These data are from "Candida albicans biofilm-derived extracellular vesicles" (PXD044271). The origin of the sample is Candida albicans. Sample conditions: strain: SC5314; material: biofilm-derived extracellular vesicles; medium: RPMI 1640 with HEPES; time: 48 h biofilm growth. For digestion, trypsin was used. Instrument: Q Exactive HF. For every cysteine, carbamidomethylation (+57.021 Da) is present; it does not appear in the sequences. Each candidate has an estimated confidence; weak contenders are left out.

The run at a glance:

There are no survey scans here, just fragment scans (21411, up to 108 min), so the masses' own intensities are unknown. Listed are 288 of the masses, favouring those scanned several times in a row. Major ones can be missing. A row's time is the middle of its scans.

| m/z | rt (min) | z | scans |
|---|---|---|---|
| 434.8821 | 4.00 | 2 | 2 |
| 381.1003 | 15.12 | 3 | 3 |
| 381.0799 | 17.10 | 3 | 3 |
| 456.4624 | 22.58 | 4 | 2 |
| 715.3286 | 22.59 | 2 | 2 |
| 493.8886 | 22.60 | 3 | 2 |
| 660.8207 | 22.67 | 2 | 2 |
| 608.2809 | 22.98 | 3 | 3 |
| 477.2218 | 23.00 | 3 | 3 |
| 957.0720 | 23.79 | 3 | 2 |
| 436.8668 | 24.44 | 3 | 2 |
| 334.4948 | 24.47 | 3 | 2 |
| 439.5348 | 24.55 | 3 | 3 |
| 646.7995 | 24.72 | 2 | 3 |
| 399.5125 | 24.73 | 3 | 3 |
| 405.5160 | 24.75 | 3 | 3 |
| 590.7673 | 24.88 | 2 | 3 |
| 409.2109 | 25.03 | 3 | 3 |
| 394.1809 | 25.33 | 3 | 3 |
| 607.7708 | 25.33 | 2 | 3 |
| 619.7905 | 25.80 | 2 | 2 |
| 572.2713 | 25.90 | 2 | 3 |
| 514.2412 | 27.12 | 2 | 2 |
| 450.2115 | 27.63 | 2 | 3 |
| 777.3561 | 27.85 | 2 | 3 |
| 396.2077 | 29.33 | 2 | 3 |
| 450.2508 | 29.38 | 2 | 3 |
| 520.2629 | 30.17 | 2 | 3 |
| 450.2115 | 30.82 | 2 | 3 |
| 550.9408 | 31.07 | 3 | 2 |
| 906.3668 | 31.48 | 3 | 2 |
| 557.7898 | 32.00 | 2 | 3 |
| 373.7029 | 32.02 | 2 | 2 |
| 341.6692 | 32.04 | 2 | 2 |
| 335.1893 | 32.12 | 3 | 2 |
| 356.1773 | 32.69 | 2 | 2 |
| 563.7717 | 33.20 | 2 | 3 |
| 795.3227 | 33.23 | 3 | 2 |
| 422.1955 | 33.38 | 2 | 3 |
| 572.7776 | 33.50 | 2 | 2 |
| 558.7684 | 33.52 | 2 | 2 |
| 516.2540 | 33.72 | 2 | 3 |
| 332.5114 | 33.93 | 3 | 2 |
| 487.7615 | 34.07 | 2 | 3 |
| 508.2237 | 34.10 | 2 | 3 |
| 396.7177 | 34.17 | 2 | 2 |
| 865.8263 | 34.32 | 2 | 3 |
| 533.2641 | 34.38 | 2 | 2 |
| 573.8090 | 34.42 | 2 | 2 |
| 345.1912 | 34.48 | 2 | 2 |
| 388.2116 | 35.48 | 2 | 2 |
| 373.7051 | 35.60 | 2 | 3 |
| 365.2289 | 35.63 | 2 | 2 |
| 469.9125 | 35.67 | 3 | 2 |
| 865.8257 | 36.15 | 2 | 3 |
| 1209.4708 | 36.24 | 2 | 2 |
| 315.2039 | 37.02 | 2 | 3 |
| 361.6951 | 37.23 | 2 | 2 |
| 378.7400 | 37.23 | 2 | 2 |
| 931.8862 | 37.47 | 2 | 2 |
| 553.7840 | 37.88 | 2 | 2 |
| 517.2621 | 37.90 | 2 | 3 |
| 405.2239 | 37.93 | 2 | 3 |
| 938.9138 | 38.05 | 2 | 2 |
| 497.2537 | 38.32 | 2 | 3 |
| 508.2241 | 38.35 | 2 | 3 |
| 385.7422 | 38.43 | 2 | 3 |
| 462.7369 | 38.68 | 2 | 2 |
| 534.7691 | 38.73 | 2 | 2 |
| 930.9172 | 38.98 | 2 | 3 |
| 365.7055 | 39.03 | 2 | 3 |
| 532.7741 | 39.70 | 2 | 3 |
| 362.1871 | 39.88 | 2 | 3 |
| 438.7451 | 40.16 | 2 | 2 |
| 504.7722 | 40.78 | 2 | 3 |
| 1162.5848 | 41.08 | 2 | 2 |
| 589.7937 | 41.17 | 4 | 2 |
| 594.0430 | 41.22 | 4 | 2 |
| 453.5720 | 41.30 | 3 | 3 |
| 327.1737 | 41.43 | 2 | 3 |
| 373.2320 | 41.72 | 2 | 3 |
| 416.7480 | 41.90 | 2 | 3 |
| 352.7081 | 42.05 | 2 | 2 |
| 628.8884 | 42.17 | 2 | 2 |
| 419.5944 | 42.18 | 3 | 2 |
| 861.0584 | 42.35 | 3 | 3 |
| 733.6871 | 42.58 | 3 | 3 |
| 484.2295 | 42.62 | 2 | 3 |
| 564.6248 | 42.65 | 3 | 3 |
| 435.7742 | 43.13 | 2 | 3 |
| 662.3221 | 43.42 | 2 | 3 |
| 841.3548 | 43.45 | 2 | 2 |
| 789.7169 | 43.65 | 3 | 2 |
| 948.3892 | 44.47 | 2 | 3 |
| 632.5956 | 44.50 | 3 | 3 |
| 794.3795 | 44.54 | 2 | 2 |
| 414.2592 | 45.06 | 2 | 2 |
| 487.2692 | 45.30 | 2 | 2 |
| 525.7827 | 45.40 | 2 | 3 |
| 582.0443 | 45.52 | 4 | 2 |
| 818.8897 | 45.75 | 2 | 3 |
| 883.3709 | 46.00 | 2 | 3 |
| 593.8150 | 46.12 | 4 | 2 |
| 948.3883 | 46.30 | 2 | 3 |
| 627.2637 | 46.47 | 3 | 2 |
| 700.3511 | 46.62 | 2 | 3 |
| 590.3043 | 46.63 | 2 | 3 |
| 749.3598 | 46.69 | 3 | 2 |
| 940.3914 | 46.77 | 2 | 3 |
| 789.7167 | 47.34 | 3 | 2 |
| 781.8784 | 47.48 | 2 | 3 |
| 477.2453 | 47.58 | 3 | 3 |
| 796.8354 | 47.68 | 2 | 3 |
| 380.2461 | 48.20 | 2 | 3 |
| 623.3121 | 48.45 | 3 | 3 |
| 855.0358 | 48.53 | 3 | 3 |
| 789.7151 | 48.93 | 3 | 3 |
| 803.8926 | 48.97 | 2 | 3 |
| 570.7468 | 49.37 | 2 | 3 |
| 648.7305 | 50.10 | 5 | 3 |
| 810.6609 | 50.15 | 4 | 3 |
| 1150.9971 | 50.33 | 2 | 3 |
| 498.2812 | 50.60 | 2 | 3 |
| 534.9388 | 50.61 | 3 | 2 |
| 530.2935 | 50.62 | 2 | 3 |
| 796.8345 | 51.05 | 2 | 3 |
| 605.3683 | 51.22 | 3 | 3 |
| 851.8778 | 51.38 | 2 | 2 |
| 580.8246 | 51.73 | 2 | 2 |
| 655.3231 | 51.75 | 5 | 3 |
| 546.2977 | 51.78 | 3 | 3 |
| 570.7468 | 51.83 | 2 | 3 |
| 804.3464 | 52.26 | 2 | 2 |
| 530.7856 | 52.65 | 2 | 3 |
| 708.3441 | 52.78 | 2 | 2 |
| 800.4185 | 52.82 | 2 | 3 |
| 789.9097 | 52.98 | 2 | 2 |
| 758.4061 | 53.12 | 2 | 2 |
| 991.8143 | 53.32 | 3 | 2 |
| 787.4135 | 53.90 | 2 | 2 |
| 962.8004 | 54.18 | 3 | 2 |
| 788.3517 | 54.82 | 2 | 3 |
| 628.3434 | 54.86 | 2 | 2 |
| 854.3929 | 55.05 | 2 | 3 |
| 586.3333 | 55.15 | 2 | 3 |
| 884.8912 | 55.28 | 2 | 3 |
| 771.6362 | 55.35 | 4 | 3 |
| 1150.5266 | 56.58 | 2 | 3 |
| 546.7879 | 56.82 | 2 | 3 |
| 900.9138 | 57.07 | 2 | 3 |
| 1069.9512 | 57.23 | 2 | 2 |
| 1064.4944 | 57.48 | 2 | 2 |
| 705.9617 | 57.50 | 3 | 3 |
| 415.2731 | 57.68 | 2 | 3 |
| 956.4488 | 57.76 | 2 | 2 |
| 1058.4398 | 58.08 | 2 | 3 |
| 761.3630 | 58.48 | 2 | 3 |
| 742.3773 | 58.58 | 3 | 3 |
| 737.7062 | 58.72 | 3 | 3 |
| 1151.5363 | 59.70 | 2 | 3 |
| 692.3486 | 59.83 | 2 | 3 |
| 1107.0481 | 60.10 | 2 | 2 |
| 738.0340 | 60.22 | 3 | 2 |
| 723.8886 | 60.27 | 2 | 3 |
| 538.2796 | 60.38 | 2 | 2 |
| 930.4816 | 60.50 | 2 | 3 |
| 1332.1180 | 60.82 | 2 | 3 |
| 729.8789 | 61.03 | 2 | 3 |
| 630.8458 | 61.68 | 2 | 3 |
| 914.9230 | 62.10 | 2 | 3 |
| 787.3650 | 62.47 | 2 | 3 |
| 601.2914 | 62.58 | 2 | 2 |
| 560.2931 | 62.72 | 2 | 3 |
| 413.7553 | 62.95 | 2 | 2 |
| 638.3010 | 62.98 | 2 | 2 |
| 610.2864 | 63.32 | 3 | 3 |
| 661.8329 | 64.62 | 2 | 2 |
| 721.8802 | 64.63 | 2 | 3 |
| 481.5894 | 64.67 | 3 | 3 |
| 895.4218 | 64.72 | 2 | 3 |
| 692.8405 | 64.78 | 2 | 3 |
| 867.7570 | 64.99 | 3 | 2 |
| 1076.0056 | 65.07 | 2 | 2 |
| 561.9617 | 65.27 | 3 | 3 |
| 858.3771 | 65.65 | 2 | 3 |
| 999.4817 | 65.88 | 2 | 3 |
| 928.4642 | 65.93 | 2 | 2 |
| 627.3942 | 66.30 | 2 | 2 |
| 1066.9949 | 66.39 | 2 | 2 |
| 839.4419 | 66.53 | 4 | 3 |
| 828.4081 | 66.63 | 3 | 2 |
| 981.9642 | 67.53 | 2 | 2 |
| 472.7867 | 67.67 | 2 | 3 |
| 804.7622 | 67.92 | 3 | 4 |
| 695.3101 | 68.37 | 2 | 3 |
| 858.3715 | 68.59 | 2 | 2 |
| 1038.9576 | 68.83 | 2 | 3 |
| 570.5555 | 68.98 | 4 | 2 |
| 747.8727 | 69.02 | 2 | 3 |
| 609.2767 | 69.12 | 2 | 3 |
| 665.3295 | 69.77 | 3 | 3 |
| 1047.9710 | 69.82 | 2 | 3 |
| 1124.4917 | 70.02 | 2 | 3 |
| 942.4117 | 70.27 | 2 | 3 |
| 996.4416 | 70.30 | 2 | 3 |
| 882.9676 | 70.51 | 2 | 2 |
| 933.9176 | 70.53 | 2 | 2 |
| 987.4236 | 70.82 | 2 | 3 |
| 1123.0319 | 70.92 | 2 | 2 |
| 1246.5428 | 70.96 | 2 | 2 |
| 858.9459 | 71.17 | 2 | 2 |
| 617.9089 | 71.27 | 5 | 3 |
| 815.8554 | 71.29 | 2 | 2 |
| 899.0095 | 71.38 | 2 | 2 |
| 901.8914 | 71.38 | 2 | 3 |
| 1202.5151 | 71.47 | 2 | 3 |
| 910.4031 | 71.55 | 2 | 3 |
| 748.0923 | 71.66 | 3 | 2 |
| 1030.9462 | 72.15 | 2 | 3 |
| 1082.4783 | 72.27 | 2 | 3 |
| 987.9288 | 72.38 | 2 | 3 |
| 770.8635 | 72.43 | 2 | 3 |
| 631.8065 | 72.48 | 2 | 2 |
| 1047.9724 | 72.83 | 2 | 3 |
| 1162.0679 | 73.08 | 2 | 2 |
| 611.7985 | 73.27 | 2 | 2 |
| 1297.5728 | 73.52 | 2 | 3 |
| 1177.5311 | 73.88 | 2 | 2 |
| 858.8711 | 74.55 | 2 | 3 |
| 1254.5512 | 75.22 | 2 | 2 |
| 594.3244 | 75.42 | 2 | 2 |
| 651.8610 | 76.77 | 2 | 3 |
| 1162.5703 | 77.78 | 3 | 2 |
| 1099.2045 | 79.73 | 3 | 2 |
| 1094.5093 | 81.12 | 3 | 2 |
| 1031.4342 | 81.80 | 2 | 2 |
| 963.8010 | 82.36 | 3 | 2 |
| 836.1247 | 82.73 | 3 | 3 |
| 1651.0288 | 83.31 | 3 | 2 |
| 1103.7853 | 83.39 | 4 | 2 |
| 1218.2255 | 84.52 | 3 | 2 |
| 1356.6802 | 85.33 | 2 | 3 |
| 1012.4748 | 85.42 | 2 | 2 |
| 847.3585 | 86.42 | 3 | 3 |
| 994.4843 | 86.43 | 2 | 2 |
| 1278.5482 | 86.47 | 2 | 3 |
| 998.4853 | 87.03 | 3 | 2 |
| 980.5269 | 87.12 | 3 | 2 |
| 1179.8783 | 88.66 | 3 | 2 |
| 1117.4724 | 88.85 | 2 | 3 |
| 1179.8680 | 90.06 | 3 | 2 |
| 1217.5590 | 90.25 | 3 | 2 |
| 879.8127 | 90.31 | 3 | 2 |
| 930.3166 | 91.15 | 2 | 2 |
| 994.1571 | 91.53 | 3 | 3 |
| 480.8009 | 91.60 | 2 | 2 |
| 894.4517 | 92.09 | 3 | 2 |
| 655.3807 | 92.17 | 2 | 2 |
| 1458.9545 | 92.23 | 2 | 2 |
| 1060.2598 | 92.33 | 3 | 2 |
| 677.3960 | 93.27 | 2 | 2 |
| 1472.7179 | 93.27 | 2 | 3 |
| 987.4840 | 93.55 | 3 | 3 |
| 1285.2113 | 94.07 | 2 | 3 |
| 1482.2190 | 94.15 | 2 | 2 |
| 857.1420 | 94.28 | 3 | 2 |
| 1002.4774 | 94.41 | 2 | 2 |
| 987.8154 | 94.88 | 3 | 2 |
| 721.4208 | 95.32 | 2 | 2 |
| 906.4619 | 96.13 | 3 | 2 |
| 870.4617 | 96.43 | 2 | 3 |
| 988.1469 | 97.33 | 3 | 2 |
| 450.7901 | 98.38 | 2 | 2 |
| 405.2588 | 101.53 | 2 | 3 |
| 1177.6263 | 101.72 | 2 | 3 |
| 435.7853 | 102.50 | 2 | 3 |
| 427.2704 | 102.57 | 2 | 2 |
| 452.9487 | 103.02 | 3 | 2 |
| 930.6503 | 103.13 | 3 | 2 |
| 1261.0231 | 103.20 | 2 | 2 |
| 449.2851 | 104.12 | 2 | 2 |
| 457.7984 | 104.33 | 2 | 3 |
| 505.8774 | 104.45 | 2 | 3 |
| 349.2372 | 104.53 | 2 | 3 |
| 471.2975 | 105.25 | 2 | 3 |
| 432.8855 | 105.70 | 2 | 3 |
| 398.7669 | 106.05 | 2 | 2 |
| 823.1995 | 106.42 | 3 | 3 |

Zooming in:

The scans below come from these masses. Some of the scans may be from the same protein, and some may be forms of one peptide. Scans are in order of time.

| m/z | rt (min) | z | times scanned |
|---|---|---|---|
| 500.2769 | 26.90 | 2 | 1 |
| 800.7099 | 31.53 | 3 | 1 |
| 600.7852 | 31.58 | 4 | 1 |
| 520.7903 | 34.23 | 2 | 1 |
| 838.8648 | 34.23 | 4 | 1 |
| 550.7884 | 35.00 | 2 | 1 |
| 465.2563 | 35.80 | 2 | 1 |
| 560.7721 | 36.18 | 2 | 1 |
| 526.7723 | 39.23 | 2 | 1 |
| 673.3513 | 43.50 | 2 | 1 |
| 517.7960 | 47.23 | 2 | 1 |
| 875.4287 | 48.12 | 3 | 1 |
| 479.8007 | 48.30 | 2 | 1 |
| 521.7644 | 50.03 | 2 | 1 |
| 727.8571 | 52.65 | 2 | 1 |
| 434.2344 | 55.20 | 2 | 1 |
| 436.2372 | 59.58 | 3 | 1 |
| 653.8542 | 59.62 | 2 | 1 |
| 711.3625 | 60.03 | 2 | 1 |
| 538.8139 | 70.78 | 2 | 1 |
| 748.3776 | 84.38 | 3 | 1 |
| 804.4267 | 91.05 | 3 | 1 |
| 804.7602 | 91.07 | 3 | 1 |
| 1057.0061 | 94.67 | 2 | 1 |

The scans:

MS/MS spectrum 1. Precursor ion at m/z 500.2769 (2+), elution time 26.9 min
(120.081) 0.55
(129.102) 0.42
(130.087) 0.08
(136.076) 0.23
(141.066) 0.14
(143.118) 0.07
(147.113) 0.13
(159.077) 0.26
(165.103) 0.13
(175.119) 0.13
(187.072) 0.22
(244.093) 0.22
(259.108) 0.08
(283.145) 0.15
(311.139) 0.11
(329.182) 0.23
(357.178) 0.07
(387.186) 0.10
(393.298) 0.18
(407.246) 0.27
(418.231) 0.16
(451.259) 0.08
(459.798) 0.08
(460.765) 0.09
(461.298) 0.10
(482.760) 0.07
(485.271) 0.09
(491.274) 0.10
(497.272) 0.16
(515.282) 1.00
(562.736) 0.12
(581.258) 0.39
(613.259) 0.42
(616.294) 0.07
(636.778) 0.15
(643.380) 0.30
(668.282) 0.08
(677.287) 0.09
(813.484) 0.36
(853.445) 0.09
What each peak is: 515.282 -> y5, 129.102 -> y1-H2O, 813.484 -> y8, 643.380 -> y6, 407.246 -> y8++, 159.077 -> a2, 329.182 -> a4, 187.072 -> b2, 244.093 -> b3, 418.231 -> y4, 497.272 -> y5-H2O, 147.113 -> y1, 491.274 -> precursor-H2O++, 485.271 -> b5, 853.445 -> b9, 130.087 -> y1-NH3, 357.178 -> b4
Candidate peptides: {"GEGLKPPSSK": "near certain"}
Source protein: F1F0 ATP synthase subunit g (ATP20, Q59M30)

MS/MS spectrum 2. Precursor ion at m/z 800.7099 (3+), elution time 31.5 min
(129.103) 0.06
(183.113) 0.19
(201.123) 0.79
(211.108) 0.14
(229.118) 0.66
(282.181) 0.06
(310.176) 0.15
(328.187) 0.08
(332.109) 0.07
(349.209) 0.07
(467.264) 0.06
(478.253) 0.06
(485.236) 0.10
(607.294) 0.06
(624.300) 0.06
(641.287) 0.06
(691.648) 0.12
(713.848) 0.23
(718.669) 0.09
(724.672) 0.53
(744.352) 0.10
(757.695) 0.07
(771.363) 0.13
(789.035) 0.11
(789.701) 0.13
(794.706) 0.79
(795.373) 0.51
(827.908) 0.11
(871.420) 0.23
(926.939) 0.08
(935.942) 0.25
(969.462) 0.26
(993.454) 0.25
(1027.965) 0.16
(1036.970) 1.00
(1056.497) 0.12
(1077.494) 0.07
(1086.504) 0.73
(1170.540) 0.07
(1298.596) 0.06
What each peak is: 1036.970 -> y18++, 201.123 -> a2, 794.706 -> precursor-H2O+++, 1086.504 -> y19++, 229.118 -> b2, 724.672 -> y19+++, 969.462 -> y8, 935.942 -> y16++, 993.454 -> y17++, 713.848 -> y12++, 871.420 -> y15++, 1027.965 -> y18-H2O++, 310.176 -> b3-H2O, 211.108 -> b2-H2O, 771.363 -> y13++, 1056.497 -> y9, 691.648 -> y18+++, 827.908 -> y14++, 485.236 -> y8++, 744.352 -> y6, 328.187 -> b3, 926.939 -> y16-H2O++, 332.109 -> int(SDE), 1077.494 -> y19-H2O++, 1170.540 -> y10, 757.695 -> y20+++, 349.209 -> y3, 607.294 -> y5, 129.103 -> y1-H2O, 478.253 -> y4, 1298.596 -> y11
Candidate peptides: {"EVVSDESIDKQNSPQHEETTK": "near certain"}
Source protein: Copper transport protein CTR1 (CTR1, Q59NP1)

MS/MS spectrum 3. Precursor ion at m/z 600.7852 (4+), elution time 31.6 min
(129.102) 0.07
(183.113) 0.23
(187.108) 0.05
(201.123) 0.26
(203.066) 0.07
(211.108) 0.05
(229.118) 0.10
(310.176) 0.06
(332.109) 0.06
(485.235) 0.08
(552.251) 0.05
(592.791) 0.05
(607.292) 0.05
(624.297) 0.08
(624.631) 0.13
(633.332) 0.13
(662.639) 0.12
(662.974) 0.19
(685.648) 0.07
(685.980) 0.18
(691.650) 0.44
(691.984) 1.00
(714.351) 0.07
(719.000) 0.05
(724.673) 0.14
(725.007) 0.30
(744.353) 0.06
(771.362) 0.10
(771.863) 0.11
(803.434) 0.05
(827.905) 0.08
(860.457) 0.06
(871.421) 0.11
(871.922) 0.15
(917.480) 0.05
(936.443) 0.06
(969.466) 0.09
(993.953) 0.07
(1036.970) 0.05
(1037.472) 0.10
Same neutral mass as scan 2, at another charge and at about the same time. Recurring here: that scan's y8, y8++, y13++, y14++, y15++, y18++, y18+++ and y19+++.
What each peak is: 691.984 -> y18+++ iso1, 691.650 -> y18+++, 725.007 -> y19+++ iso1, 201.123 -> a2, 662.974 -> y17+++ iso1, 871.922 -> y15++ iso1, 724.673 -> y19+++, 624.631 -> y16+++ iso1, 662.639 -> y17+++, 871.421 -> y15++, 771.863 -> y13++ iso1, 771.362 -> y13++, 1037.472 -> y18++ iso1, 229.118 -> b2, 969.466 -> y8, 485.235 -> y8++, 624.297 -> y16+++, 827.905 -> y14++, 129.102 -> y1-H2O, 310.176 -> b3-H2O, 744.353 -> y6, 332.109 -> int(SDE), 1036.970 -> y18++, 607.292 -> y5, 211.108 -> b2-H2O
Candidate peptides: {"EVVSDESIDKQNSPQHEETTK": "near certain"}
Source protein: Copper transport protein CTR1 (CTR1, Q59NP1)

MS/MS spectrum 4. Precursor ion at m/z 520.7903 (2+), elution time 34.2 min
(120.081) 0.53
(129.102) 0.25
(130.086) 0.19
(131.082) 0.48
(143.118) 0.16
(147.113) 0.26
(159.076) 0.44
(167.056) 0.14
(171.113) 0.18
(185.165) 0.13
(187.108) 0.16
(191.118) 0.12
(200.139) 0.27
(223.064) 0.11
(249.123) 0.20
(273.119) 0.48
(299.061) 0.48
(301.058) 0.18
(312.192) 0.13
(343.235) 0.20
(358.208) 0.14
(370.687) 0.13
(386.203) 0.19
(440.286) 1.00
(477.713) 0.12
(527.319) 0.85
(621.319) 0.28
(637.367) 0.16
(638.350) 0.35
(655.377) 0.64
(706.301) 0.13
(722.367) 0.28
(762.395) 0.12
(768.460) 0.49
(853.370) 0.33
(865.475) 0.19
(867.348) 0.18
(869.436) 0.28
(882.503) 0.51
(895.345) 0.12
What each peak is: 440.286 -> y4, 527.319 -> y5, 655.377 -> y6, 882.503 -> y8, 768.460 -> y7, 131.082 -> a2, 273.119 -> b3, 159.076 -> b2, 638.350 -> y6-NH3, 147.113 -> y1, 129.102 -> y1-H2O, 343.235 -> y3, 386.203 -> b4, 130.086 -> y1-NH3, 865.475 -> y8-NH3, 637.367 -> y6-H2O, 358.208 -> a4
Candidate peptides: {"SANLQSPPVK": "near certain"}
Source protein: Copper transport protein CTR1 (CTR1, Q59NP1)

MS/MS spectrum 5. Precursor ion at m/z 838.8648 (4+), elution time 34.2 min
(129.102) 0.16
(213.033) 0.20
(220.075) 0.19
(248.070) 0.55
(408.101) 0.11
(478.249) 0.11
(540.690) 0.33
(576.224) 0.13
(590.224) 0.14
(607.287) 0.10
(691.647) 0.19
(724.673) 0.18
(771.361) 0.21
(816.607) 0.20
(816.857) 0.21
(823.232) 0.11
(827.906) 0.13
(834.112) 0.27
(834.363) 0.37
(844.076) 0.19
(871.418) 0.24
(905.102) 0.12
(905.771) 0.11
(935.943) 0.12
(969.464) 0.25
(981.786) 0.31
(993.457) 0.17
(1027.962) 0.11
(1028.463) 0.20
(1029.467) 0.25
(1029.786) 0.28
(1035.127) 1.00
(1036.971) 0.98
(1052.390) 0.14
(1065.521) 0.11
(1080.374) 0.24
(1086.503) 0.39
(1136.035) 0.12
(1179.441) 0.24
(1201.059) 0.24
What each peak is: 1035.127 -> y27+++, 1036.971 -> y18++, 248.070 -> b2, 1086.503 -> y19++, 834.363 -> precursor-NH3++++ iso1, 540.690 -> b9++, 981.786 -> y26+++, 834.112 -> precursor-NH3++++, 969.464 -> y8, 1179.441 -> b10, 871.418 -> y15++, 1080.374 -> b9, 771.361 -> y13++, 816.857 -> y28++++ iso1, 816.607 -> y28++++, 1028.463 -> y18-NH3++, 220.075 -> a2, 691.647 -> y18+++, 724.673 -> y19+++, 993.457 -> y17++, 129.102 -> y1-H2O, 590.224 -> b10++, 827.906 -> y14++, 935.943 -> y16++, 905.102 -> y24+++, 1136.035 -> y20++, 1027.962 -> y18-H2O++, 823.232 -> b7, 478.249 -> y4, 408.101 -> b3, 607.287 -> y5
Candidate peptides: {"SCCDDNAKEVVSDESIDKQNSPQHEETTK with an M+2 precursor": "near certain"}
Source protein: Copper transport protein CTR1 (CTR1, Q59NP1)

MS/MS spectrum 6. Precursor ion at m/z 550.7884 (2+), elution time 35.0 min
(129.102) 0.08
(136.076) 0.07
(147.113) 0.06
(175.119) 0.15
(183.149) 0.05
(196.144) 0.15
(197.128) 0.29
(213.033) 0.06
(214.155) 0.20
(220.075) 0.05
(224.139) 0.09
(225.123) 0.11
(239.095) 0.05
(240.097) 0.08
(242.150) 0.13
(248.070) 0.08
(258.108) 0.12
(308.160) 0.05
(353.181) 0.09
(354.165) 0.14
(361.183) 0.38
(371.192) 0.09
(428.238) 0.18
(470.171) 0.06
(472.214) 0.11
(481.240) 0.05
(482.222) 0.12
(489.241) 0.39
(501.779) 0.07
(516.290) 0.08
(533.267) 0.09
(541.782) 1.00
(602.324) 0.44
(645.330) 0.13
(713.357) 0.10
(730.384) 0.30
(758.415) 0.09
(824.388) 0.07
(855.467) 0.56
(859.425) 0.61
What each peak is: 541.782 -> precursor-H2O++, 859.425 -> y7, 602.324 -> y5, 489.241 -> y4, 361.183 -> y3, 730.384 -> y6, 214.155 -> a2, 175.119 -> y1, 354.165 -> b3-NH3, 242.150 -> b2, 482.222 -> b4-NH3, 258.108 -> int(EQ), 472.214 -> y4-NH3, 225.123 -> b2-NH3, 713.357 -> y6-NH3, 371.192 -> b3, 353.181 -> b3-H2O, 224.139 -> b2-H2O, 240.097 -> int(EQ-H2O), 481.240 -> b4-H2O
Candidate peptides: {"QLEQLQGER": "near certain"}

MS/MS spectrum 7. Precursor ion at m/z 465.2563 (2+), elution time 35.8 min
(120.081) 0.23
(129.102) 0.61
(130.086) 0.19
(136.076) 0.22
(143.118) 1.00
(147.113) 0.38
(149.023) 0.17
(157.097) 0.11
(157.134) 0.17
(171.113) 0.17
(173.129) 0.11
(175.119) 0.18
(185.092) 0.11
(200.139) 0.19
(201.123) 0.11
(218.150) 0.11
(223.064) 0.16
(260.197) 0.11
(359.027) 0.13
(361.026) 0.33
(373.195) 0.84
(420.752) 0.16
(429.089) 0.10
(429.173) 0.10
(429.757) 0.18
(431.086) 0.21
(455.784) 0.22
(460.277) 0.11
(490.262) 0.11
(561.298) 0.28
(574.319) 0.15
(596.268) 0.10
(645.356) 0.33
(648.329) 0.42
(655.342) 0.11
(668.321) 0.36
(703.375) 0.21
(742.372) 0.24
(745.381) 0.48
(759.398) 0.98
What each peak is: 143.118 -> a2, 759.398 -> y7, 129.102 -> y1-H2O, 147.113 -> y1, 645.356 -> y6, 742.372 -> y7-NH3, 130.086 -> y1-NH3, 200.139 -> y2-H2O, 171.113 -> b2, 574.319 -> y5, 218.150 -> y2, 201.123 -> y2-NH3, 460.277 -> y4, 429.173 -> int(NANE)
Candidate peptides: {"GINANELAK": "near certain"}
Source protein: Alanine--tRNA ligase (ALA1, Q5A8K2)

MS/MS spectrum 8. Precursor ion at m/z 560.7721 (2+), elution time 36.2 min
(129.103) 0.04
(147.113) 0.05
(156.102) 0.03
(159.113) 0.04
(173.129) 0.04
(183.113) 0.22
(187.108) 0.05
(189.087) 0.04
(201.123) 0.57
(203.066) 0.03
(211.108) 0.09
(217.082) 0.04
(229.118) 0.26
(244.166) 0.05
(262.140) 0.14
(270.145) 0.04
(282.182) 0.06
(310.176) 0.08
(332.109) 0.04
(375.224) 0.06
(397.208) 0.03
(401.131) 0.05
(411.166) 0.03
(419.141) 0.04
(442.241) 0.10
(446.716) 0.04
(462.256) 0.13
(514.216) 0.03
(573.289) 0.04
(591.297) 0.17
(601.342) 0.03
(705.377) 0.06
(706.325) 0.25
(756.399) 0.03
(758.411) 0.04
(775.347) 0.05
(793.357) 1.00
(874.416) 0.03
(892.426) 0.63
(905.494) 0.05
What each peak is: 793.357 -> y7, 892.426 -> y8, 201.123 -> a2, 229.118 -> b2, 706.325 -> y6, 591.297 -> y5, 262.140 -> y2, 462.256 -> y4, 211.108 -> b2-H2O, 310.176 -> b3-H2O, 375.224 -> y3, 775.347 -> y7-H2O, 187.108 -> int(VS), 147.113 -> y1, 217.082 -> int(ES), 573.289 -> y5-H2O, 332.109 -> int(SDE), 129.103 -> y1-H2O, 419.141 -> int(SDES), 159.113 -> int(VS-CO), 189.087 -> int(ES-CO), 446.716 -> y8++, 874.416 -> y8-H2O, 203.066 -> int(SD), 397.208 -> b4-H2O
Candidate peptides: {"EVVSDESIDK": "near certain"}
Source protein: Copper transport protein CTR1 (CTR1, Q59NP1)

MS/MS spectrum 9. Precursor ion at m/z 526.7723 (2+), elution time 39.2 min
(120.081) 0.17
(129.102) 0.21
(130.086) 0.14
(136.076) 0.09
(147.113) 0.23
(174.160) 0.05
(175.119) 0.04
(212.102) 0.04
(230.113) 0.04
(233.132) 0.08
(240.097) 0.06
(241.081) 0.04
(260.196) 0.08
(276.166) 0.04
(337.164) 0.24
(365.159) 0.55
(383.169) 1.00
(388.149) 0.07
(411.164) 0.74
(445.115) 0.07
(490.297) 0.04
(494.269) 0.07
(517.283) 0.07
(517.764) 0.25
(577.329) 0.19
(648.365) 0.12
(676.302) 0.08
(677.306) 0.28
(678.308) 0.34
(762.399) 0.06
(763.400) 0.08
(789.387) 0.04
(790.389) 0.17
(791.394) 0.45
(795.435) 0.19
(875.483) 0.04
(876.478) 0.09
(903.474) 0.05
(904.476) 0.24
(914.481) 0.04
What each peak is: 517.764 -> precursor-H2O++, 795.435 -> y7, 577.329 -> y5, 120.081 -> imm F, 648.365 -> y6, 388.149 -> b3-NH3, 240.097 -> b2-H2O, 175.119 -> y1, 230.113 -> a2, 490.297 -> y4, 241.081 -> b2-NH3, 276.166 -> y2
Candidate peptides: {"QEFASTITR": "near certain"}
Source protein: NADPH--cytochrome P450 reductase (NCP1, A0A1D8PLR7)

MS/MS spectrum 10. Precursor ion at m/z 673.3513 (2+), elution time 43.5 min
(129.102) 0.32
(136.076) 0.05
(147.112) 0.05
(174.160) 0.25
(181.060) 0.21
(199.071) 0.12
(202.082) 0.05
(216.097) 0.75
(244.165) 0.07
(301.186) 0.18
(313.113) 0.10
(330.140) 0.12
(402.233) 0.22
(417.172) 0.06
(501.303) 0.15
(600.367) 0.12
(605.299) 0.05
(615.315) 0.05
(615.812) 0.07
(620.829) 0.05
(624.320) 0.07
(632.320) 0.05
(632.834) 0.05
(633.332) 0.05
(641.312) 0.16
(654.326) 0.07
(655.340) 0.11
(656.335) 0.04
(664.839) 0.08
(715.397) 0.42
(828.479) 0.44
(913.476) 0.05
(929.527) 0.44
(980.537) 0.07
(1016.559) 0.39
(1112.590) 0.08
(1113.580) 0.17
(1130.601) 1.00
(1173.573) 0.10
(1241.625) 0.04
What each peak is: 1130.601 -> y11, 216.097 -> b2, 828.479 -> y8, 929.527 -> y9, 715.397 -> y7, 1016.559 -> y10, 129.102 -> y1-H2O, 402.233 -> y4, 301.186 -> y3, 1113.580 -> y11-NH3, 501.303 -> y5, 330.140 -> b3, 600.367 -> y6, 199.071 -> b2-NH3, 313.113 -> b3-NH3, 664.839 -> precursor-NH3++, 1112.590 -> y11-H2O, 244.165 -> y2, 417.172 -> b4, 620.829 -> y12-H2O++, 147.112 -> y1, 202.082 -> int(NS), 1241.625 -> y12-NH3
Candidate peptides: {"SQNSTLDVVTGPK": "near certain"}
Source protein: Vacuolar calcium ion transporter (VCX1, Q59QB4)

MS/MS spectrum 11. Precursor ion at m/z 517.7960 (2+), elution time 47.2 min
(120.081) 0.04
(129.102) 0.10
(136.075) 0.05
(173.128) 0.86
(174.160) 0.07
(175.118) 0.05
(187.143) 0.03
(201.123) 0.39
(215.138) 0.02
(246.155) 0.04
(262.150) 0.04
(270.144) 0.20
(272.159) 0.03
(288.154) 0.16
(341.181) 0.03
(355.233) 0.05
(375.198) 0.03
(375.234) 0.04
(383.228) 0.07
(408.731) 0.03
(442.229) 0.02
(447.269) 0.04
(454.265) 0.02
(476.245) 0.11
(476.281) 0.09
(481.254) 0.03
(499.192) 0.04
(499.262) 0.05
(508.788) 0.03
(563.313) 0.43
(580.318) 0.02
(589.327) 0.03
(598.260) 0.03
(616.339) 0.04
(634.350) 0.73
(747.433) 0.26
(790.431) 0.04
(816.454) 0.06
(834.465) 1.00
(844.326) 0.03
What each peak is: 834.465 -> y8, 173.128 -> a2, 634.350 -> y6, 563.313 -> y5, 201.123 -> b2, 747.433 -> y7, 270.144 -> b3-H2O, 288.154 -> b3, 476.281 -> y4, 383.228 -> b4-H2O, 816.454 -> y8-H2O, 175.118 -> y1, 262.150 -> y2, 375.234 -> y3, 616.339 -> y6-H2O, 187.143 -> int(TI-CO), 272.159 -> int(SLA), 508.788 -> precursor-H2O++, 408.731 -> y8-H2O++, 215.138 -> int(TI), 454.265 -> b5-H2O
Candidate peptides: {"SLSLASTISR": "near certain"}
Source protein: Copper transport protein CTR1 (CTR1, Q59NP1)

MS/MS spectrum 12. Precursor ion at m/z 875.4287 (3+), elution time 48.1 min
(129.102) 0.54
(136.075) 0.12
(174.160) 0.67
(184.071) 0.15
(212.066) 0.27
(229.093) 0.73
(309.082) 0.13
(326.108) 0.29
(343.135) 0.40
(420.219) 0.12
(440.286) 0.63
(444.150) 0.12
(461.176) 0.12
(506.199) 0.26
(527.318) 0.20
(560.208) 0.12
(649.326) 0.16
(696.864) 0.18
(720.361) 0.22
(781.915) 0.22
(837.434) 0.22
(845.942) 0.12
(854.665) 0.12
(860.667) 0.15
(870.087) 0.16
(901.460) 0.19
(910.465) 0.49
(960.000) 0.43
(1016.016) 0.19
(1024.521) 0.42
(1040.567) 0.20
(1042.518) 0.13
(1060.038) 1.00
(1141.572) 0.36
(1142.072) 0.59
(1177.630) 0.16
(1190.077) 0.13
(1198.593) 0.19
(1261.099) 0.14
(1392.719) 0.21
What each peak is: 1060.038 -> y20++, 229.093 -> b2, 440.286 -> y4, 1142.072 -> y21++ iso1, 129.102 -> y1-H2O, 910.465 -> y17++, 960.000 -> y18++, 1024.521 -> y19++, 343.135 -> b3, 1141.572 -> y21++, 326.108 -> b3-NH3, 212.066 -> b2-NH3, 506.199 -> b4, 837.434 -> y16-NH3++, 781.915 -> y15++, 1392.719 -> y13, 1040.567 -> y10, 527.318 -> y5, 1198.593 -> y22++, 901.460 -> y17-H2O++, 1016.016 -> y19-NH3++, 696.864 -> y13++, 1177.630 -> y11, 1190.077 -> y22-NH3++, 845.942 -> y16++, 560.208 -> b5-NH3, 136.075 -> imm Y
Candidate peptides: {"NNNYAEVEQGISQHSANLQSPPVK": "near certain"}
Source protein: Copper transport protein CTR1 (CTR1, Q59NP1)

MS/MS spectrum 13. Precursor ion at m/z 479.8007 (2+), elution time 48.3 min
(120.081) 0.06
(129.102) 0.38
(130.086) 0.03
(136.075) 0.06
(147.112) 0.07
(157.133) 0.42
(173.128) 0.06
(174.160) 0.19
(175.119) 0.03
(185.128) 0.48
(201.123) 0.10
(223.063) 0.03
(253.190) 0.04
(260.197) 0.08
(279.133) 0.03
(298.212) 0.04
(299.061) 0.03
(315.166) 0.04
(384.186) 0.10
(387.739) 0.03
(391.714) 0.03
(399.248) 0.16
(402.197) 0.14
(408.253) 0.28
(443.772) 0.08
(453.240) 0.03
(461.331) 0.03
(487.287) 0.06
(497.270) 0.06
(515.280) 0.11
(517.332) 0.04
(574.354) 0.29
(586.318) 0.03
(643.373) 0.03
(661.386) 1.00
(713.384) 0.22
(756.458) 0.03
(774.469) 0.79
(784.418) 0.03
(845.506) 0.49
What each peak is: 661.386 -> y7, 774.469 -> y8, 845.506 -> y9, 185.128 -> b2, 157.133 -> a2, 129.102 -> y1-H2O, 574.354 -> y6, 201.123 -> int(IS), 260.197 -> y2, 147.112 -> y1, 173.128 -> int(IS-CO), 298.212 -> b3, 315.166 -> int(ISGG), 517.332 -> y5, 643.373 -> y7-H2O, 130.086 -> y1-NH3, 586.318 -> b7, 387.739 -> y8++, 756.458 -> y8-H2O
Candidate peptides: {"IAISGGSLIK": "near certain"}
Source protein: Glucosamine/galactosamine-6-phosphate isomerase domain-containing protein (CAALFM_C209970CA, Q59YH1)

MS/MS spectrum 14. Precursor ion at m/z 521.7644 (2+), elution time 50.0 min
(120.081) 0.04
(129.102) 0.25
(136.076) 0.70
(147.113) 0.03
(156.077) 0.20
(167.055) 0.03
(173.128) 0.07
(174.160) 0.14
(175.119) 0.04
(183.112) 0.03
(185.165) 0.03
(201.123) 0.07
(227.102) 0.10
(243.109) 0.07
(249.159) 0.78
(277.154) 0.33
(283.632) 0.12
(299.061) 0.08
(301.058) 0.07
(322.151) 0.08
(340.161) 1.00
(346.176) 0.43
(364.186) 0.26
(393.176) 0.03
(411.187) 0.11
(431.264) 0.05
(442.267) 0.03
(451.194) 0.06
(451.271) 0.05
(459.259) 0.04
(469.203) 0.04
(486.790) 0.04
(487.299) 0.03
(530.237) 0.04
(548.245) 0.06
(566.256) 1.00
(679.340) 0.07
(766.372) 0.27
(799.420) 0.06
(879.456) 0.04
What each peak is: 340.161 -> y3, 566.256 -> y5, 249.159 -> a2, 136.076 -> imm Y, 346.176 -> b3-H2O, 277.154 -> b2, 766.372 -> y7, 364.186 -> b3, 156.077 -> y1, 283.632 -> y5++, 411.187 -> int(PEPS), 227.102 -> int(PE), 322.151 -> y3-H2O, 173.128 -> int(LS-CO), 201.123 -> int(LS), 243.109 -> y2, 679.340 -> y6, 548.245 -> y5-H2O, 451.194 -> y4-H2O, 469.203 -> y4, 879.456 -> y8, 459.259 -> b4-H2O, 183.112 -> int(LS-H2O)
Candidate peptides: {"YLSIPEPSH": "near certain"}
Source protein: Glucosamine/galactosamine-6-phosphate isomerase domain-containing protein (CAALFM_C209970CA, Q59YH1)

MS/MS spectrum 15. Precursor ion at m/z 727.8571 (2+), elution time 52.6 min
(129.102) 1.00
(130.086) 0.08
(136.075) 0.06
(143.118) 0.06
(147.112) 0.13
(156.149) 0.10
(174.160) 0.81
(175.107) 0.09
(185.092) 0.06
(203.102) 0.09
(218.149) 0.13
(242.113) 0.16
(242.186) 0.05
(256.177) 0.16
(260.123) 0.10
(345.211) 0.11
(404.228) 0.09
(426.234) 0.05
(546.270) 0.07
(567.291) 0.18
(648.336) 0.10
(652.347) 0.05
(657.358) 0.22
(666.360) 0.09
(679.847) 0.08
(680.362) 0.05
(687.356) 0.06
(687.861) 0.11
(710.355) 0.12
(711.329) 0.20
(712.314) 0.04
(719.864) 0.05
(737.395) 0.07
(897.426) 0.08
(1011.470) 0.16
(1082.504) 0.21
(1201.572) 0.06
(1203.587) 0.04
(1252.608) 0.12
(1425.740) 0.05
What each peak is: 129.102 -> y1-H2O, 1082.504 -> y9, 567.291 -> y4, 242.113 -> b3-H2O, 1011.470 -> y8, 147.112 -> y1, 218.149 -> y2, 1252.608 -> y11, 260.123 -> b3, 404.228 -> y3, 666.360 -> y5, 175.107 -> a2, 203.102 -> b2, 897.426 -> y7, 130.086 -> y1-NH3, 737.395 -> y6, 185.092 -> b2-H2O, 136.075 -> imm Y, 426.234 -> b5-H2O
Candidate peptides: {"TTGLANCAVYWAK": "near certain"}
Source protein: F1F0 ATP synthase subunit g (ATP20, Q59M30)

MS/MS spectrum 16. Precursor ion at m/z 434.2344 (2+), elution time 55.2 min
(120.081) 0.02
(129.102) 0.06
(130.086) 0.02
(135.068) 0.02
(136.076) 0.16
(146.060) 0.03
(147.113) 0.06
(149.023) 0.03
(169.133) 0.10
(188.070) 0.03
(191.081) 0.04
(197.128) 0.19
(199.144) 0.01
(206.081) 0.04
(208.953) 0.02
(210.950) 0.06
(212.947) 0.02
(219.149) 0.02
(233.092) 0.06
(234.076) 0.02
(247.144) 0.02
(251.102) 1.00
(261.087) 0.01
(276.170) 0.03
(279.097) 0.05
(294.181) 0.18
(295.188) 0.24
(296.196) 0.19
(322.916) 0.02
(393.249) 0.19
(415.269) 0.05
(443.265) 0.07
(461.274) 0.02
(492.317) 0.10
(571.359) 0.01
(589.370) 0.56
What each peak is: 251.102 -> a2, 589.370 -> y5, 295.188 -> y5++, 197.128 -> int(PV), 393.249 -> y3, 296.196 -> int(PVV), 294.181 -> y2, 136.076 -> imm Y, 169.133 -> int(PV-CO), 492.317 -> y4, 443.265 -> int(PVVF), 147.113 -> y1, 129.102 -> y1-H2O, 279.097 -> b2, 276.170 -> y2-H2O, 130.086 -> y1-NH3, 219.149 -> int(VF-CO), 120.081 -> imm F, 247.144 -> int(VF), 261.087 -> b2-H2O, 199.144 -> int(VV)
Candidate peptides: {"DYPVVFK": "near certain"}
Source protein: Copper transport protein CTR1 (CTR1, Q59NP1)

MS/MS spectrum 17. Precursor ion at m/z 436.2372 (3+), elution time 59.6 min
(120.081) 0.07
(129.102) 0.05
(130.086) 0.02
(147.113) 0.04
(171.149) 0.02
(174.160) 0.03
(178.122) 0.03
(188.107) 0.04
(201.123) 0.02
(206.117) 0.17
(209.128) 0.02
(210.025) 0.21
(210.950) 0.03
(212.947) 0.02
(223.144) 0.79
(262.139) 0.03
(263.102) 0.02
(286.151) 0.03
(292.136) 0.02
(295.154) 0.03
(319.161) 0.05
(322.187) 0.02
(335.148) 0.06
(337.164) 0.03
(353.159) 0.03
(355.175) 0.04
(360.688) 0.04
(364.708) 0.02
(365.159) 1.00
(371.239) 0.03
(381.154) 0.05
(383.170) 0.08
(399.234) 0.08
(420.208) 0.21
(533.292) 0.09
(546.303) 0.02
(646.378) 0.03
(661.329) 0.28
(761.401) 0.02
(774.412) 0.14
What each peak is: 661.329 -> b5, 420.208 -> y4, 774.412 -> b6, 533.292 -> y5, 399.234 -> b3, 120.081 -> imm F, 129.102 -> y1-H2O, 319.161 -> y3, 147.113 -> y1, 371.239 -> a3, 262.139 -> y2, 646.378 -> y6, 286.151 -> b2, 546.303 -> b4, 130.086 -> y1-NH3, 761.401 -> y7
Candidate peptides: {"REIFDLITGDK": "near certain"}
Source protein: Glucosamine/galactosamine-6-phosphate isomerase domain-containing protein (CAALFM_C209970CA, Q59YH1)

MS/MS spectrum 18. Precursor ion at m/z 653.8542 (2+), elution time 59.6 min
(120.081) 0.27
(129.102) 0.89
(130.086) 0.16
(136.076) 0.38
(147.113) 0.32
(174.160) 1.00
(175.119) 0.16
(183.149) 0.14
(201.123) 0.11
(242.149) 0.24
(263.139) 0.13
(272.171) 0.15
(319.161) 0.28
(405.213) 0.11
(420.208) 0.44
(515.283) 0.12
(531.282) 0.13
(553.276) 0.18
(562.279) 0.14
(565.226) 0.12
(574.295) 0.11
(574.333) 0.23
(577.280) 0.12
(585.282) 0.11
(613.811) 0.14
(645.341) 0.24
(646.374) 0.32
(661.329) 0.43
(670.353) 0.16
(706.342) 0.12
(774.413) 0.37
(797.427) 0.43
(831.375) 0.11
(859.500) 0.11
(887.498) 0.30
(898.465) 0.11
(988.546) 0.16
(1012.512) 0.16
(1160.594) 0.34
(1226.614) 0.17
Same neutral mass as scan 17, in a different charge state and at about the same time. The peaks in common include scan 17's b5, b6, y1, y3, y4 and y6.
What each peak is: 129.102 -> y1-H2O, 420.208 -> y4, 661.329 -> b5, 774.413 -> b6, 1160.594 -> b10, 147.113 -> y1, 646.374 -> y6, 887.498 -> b7, 319.161 -> y3, 120.081 -> imm F, 645.341 -> precursor-NH3++, 988.546 -> b8, 130.086 -> y1-NH3, 515.283 -> y5-H2O, 859.500 -> a7
Candidate peptides: {"REIFDLITGDK": "near certain"}
Source protein: Glucosamine/galactosamine-6-phosphate isomerase domain-containing protein (CAALFM_C209970CA, Q59YH1)
Likely interfering peptide: AGIYVILDVNTPHSSITR/3 at m/z 652.69, with 175.119 -> y1, 242.149 -> b3, 405.213 -> b4, 797.427 -> y7, 1012.512 -> y9, 1226.614 -> y11

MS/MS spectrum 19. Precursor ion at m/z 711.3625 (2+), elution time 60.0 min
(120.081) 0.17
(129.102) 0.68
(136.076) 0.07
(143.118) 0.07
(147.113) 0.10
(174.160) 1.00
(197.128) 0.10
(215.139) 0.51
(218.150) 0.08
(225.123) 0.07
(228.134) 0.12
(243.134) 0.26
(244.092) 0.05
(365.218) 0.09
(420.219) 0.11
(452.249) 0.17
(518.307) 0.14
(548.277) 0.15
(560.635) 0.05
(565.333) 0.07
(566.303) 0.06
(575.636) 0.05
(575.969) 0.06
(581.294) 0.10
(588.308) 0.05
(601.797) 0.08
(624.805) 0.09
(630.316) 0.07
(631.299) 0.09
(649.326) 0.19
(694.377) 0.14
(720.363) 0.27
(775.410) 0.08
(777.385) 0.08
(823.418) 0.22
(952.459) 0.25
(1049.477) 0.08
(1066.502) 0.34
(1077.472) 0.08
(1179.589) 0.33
What each peak is: 129.102 -> y1-H2O, 215.139 -> a2, 1066.502 -> y9, 1179.589 -> y10, 243.134 -> b2, 952.459 -> y8, 823.418 -> y7, 120.081 -> imm F, 452.249 -> y4, 694.377 -> y6, 228.134 -> int(LN), 147.113 -> y1, 581.294 -> b5-H2O, 365.218 -> y3, 1049.477 -> y9-NH3, 218.150 -> y2, 565.333 -> y5, 225.123 -> b2-H2O, 244.092 -> int(NE)
Candidate peptides: {"EILNEEELSFAK": "near certain"}
Source protein: Alanine--tRNA ligase (ALA1, Q5A8K2)

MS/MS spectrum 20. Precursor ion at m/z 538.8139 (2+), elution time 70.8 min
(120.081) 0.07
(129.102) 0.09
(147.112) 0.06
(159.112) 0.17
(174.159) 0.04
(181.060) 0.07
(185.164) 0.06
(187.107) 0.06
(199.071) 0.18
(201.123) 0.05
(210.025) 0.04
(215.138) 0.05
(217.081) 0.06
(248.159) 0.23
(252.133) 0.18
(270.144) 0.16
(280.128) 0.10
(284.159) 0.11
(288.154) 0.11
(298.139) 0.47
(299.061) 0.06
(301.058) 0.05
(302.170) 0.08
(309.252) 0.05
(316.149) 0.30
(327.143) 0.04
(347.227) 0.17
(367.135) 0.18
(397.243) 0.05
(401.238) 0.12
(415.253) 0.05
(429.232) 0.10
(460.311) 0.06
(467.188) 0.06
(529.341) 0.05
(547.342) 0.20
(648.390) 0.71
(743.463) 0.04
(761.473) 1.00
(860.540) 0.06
What each peak is: 761.473 -> y7, 648.390 -> y6, 298.139 -> b3-H2O, 316.149 -> b3, 248.159 -> y2, 547.342 -> y5, 199.071 -> b2-H2O, 159.112 -> int(SV-CO), 347.227 -> y3, 401.238 -> a4, 288.154 -> a3, 284.159 -> int(ITS-H2O), 429.232 -> b4, 129.102 -> y1-H2O, 302.170 -> int(ITS), 187.107 -> int(SV), 460.311 -> y4, 860.540 -> y8, 147.112 -> y1, 217.081 -> b2, 215.138 -> int(IT), 201.123 -> int(SI), 415.253 -> int(ITSI), 743.463 -> y7-H2O
Candidate peptides: {"[Acetyl]-SSVITSIVTK": "near certain"}
Source protein: F1F0 ATP synthase subunit g (ATP20, Q59M30)

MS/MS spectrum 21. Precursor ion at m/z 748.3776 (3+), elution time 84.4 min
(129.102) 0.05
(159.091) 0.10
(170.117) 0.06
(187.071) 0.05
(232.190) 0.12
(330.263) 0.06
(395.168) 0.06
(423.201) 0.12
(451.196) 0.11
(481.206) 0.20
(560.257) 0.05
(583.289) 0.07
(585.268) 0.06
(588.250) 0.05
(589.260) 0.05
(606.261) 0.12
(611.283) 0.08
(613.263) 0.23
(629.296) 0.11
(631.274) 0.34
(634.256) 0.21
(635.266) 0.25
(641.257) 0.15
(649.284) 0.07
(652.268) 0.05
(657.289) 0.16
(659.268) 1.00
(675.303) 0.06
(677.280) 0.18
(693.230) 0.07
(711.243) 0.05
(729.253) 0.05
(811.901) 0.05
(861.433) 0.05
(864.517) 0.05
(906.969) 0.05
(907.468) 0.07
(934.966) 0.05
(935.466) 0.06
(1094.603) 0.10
What each peak is: 159.091 -> imm W, 935.466 -> y16++ iso1, 129.102 -> y1-H2O, 864.517 -> y7, 811.901 -> y14++, 861.433 -> y15++, 934.966 -> y16++
Candidate peptides: {"VSWFVDDDALNDLFDITKK with an M+2 precursor": "toss-up"}
Source protein: Glucosamine/galactosamine-6-phosphate isomerase domain-containing protein (CAALFM_C209970CA, Q59YH1), if the peptide is right

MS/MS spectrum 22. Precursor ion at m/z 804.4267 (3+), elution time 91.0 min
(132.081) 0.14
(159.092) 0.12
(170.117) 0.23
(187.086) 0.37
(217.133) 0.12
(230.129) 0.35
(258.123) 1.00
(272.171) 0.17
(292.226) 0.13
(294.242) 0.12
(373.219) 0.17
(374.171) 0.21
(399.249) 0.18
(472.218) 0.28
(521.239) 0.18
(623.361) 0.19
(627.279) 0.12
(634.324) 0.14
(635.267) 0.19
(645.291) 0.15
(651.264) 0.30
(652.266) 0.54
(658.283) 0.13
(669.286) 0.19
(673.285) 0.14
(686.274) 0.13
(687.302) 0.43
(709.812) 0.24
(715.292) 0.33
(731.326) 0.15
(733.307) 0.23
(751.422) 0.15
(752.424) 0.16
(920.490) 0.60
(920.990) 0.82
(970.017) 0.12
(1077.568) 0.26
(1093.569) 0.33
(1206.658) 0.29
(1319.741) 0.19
What each peak is: 258.123 -> b2, 920.990 -> y15++ iso1, 920.490 -> y15++, 230.129 -> a2, 1093.569 -> y9, 1206.658 -> y10, 472.218 -> b4, 374.171 -> int(PFE), 623.361 -> y5, 1319.741 -> y11, 521.239 -> int(PFEF), 272.171 -> y2, 373.219 -> y3, 752.424 -> y6 iso1, 751.422 -> y6, 634.324 -> int(PFEFI), 159.092 -> imm W, 970.017 -> y16++
Candidate peptides: {"AWVDVPFEFIIENVQHLTPR with an M+1 precursor": "near certain"}
Source protein: NADPH--cytochrome P450 reductase (NCP1, A0A1D8PLR7)

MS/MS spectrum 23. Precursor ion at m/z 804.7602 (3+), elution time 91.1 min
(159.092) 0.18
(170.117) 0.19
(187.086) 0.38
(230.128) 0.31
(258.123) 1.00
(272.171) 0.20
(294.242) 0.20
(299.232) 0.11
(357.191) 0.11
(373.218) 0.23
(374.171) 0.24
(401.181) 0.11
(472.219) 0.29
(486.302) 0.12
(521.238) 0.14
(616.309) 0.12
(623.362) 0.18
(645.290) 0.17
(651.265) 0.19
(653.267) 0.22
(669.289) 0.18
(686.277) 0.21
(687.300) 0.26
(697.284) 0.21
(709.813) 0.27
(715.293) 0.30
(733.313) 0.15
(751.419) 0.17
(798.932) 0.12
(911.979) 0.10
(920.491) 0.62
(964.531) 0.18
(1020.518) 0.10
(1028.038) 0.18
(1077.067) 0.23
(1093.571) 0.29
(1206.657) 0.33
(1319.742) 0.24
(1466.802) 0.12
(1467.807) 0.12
What each peak is: 258.123 -> b2, 920.491 -> y15++, 1206.657 -> y10, 230.128 -> a2, 1093.571 -> y9, 472.219 -> b4, 374.171 -> int(PFE), 1319.742 -> y11, 1077.067 -> y18++, 373.218 -> y3, 272.171 -> y2, 159.092 -> imm W, 623.362 -> y5, 964.531 -> y8, 751.419 -> y6, 521.238 -> int(PFEF), 1467.807 -> y12 iso1, 486.302 -> y4, 1466.802 -> y12, 401.181 -> int(WVD), 357.191 -> b3, 911.979 -> y15-NH3++
Candidate peptides: {"AWVDVPFEFIIENVQHLTPR with an M+2 precursor": "near certain"}
Source protein: NADPH--cytochrome P450 reductase (NCP1, A0A1D8PLR7)

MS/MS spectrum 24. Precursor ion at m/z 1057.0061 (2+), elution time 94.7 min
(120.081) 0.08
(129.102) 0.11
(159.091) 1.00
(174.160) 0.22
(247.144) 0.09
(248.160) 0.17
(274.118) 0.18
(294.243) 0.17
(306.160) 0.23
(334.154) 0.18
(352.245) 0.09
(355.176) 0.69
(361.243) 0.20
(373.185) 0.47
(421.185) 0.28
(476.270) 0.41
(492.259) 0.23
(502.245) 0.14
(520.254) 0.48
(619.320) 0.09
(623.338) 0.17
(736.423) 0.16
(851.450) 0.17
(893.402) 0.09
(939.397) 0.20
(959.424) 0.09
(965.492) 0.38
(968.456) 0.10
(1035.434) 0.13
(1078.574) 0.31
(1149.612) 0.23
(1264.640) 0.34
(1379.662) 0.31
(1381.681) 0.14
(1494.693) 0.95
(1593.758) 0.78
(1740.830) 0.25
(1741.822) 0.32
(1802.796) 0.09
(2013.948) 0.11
What each peak is: 159.091 -> imm W, 1494.693 -> y13, 1593.758 -> y14, 355.176 -> b3-H2O, 520.254 -> b4, 373.185 -> b3, 476.270 -> y4, 965.492 -> y8, 1264.640 -> y11, 1741.822 -> y15 iso1, 1078.574 -> y9, 1379.662 -> y12, 421.185 -> int(SWF), 1740.830 -> y15, 1149.612 -> y10, 306.160 -> int(WF-CO), 492.259 -> a4, 361.243 -> y3, 274.118 -> int(SW), 334.154 -> int(WF), 851.450 -> y7, 623.338 -> y5, 248.160 -> y2, 736.423 -> y6, 502.245 -> b4-H2O, 1035.434 -> b9, 2013.948 -> y17, 129.102 -> y1-H2O, 619.320 -> b5, 247.144 -> int(FV), 120.081 -> imm F
Candidate peptides: {"VSWFVDDDALNDLFDITK": "near certain"}
Source protein: Glucosamine/galactosamine-6-phosphate isomerase domain-containing protein (CAALFM_C209970CA, Q59YH1)

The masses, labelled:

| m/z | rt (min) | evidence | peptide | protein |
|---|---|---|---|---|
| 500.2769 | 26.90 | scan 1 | GEGLKPPSSK | ATP20 |
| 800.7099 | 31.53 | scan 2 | EVVSDESIDKQNSPQHEETTK | CTR1 |
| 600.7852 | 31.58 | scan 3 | EVVSDESIDKQNSPQHEETTK | CTR1 |
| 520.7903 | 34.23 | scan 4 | SANLQSPPVK | CTR1 |
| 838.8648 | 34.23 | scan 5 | SCCDDNAKEVVSDESIDKQNSPQHEETTK with an M+2 precursor | CTR1 |
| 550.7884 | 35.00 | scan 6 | QLEQLQGER | - |
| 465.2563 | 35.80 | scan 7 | GINANELAK | ALA1 |
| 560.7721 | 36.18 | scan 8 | EVVSDESIDK | CTR1 |
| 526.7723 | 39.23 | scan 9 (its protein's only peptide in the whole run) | QEFASTITR | NCP1 (rests on one peptide) |
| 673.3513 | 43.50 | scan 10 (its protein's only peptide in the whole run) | SQNSTLDVVTGPK | VCX1 (rests on one peptide) |
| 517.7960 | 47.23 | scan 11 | SLSLASTISR | CTR1 |
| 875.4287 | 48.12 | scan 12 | NNNYAEVEQGISQHSANLQSPPVK | CTR1 |
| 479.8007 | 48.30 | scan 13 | IAISGGSLIK | Glucosamine/galactosamine-6-phosphate isomerase domain-containing protein (Q59YH1) |
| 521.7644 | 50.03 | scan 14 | YLSIPEPSH | Glucosamine/galactosamine-6-phosphate isomerase domain-containing protein (Q59YH1) |
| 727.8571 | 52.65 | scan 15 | TTGLANCAVYWAK | ATP20 |
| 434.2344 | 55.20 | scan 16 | DYPVVFK | CTR1 |
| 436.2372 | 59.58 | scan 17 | REIFDLITGDK | Glucosamine/galactosamine-6-phosphate isomerase domain-containing protein (Q59YH1) |
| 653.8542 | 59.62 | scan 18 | REIFDLITGDK | Glucosamine/galactosamine-6-phosphate isomerase domain-containing protein (Q59YH1) |
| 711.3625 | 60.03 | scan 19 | EILNEEELSFAK | ALA1 |
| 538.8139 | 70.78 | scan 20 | [Acetyl]-SSVITSIVTK | ATP20 |
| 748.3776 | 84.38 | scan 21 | VSWFVDDDALNDLFDITKK with an M+2 precursor (uncertain) | Glucosamine/galactosamine-6-phosphate isomerase domain-containing protein (Q59YH1), if the peptide is right |
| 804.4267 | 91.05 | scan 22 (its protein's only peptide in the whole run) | AWVDVPFEFIIENVQHLTPR with an M+1 precursor | NCP1 (rests on one peptide) |
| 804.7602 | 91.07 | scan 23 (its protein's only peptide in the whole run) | AWVDVPFEFIIENVQHLTPR with an M+2 precursor | NCP1 (rests on one peptide) |
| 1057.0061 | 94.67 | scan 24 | VSWFVDDDALNDLFDITK | Glucosamine/galactosamine-6-phosphate isomerase domain-containing protein (Q59YH1) |

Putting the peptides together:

- Scans 1, 15 and 20: 3 peptides of F1F0 ATP synthase subunit g (ATP20, Q59M30). These scans cover residues 2-24 and 36-45 of its 114 residues.
- Scans 2, 3, 4, 5, 8, 11, 12 and 16: 7 peptides of Copper transport protein CTR1 (CTR1, Q59NP1). These scans cover residues 74-80, 121-173 and 180-189 of its 251 residues.
- Scans 7 and 19: 2 peptides of Alanine--tRNA ligase (ALA1, Q5A8K2). These scans cover residues 393-404 and 919-927 of its 969 residues.
- Scans 9, 22 and 23: 2 peptides of NADPH--cytochrome P450 reductase (NCP1, A0A1D8PLR7). These scans cover residues 395-403 and 420-439 of its 680 residues.
- Scans 13, 14, 17, 18 and 24: 4 peptides of Glucosamine/galactosamine-6-phosphate isomerase domain-containing protein (CAALFM_C209970CA, Q59YH1). These scans cover residues 120-129, 171-181, 317-334 and 339-347 of its 347 residues. Scan 21 may belong here too.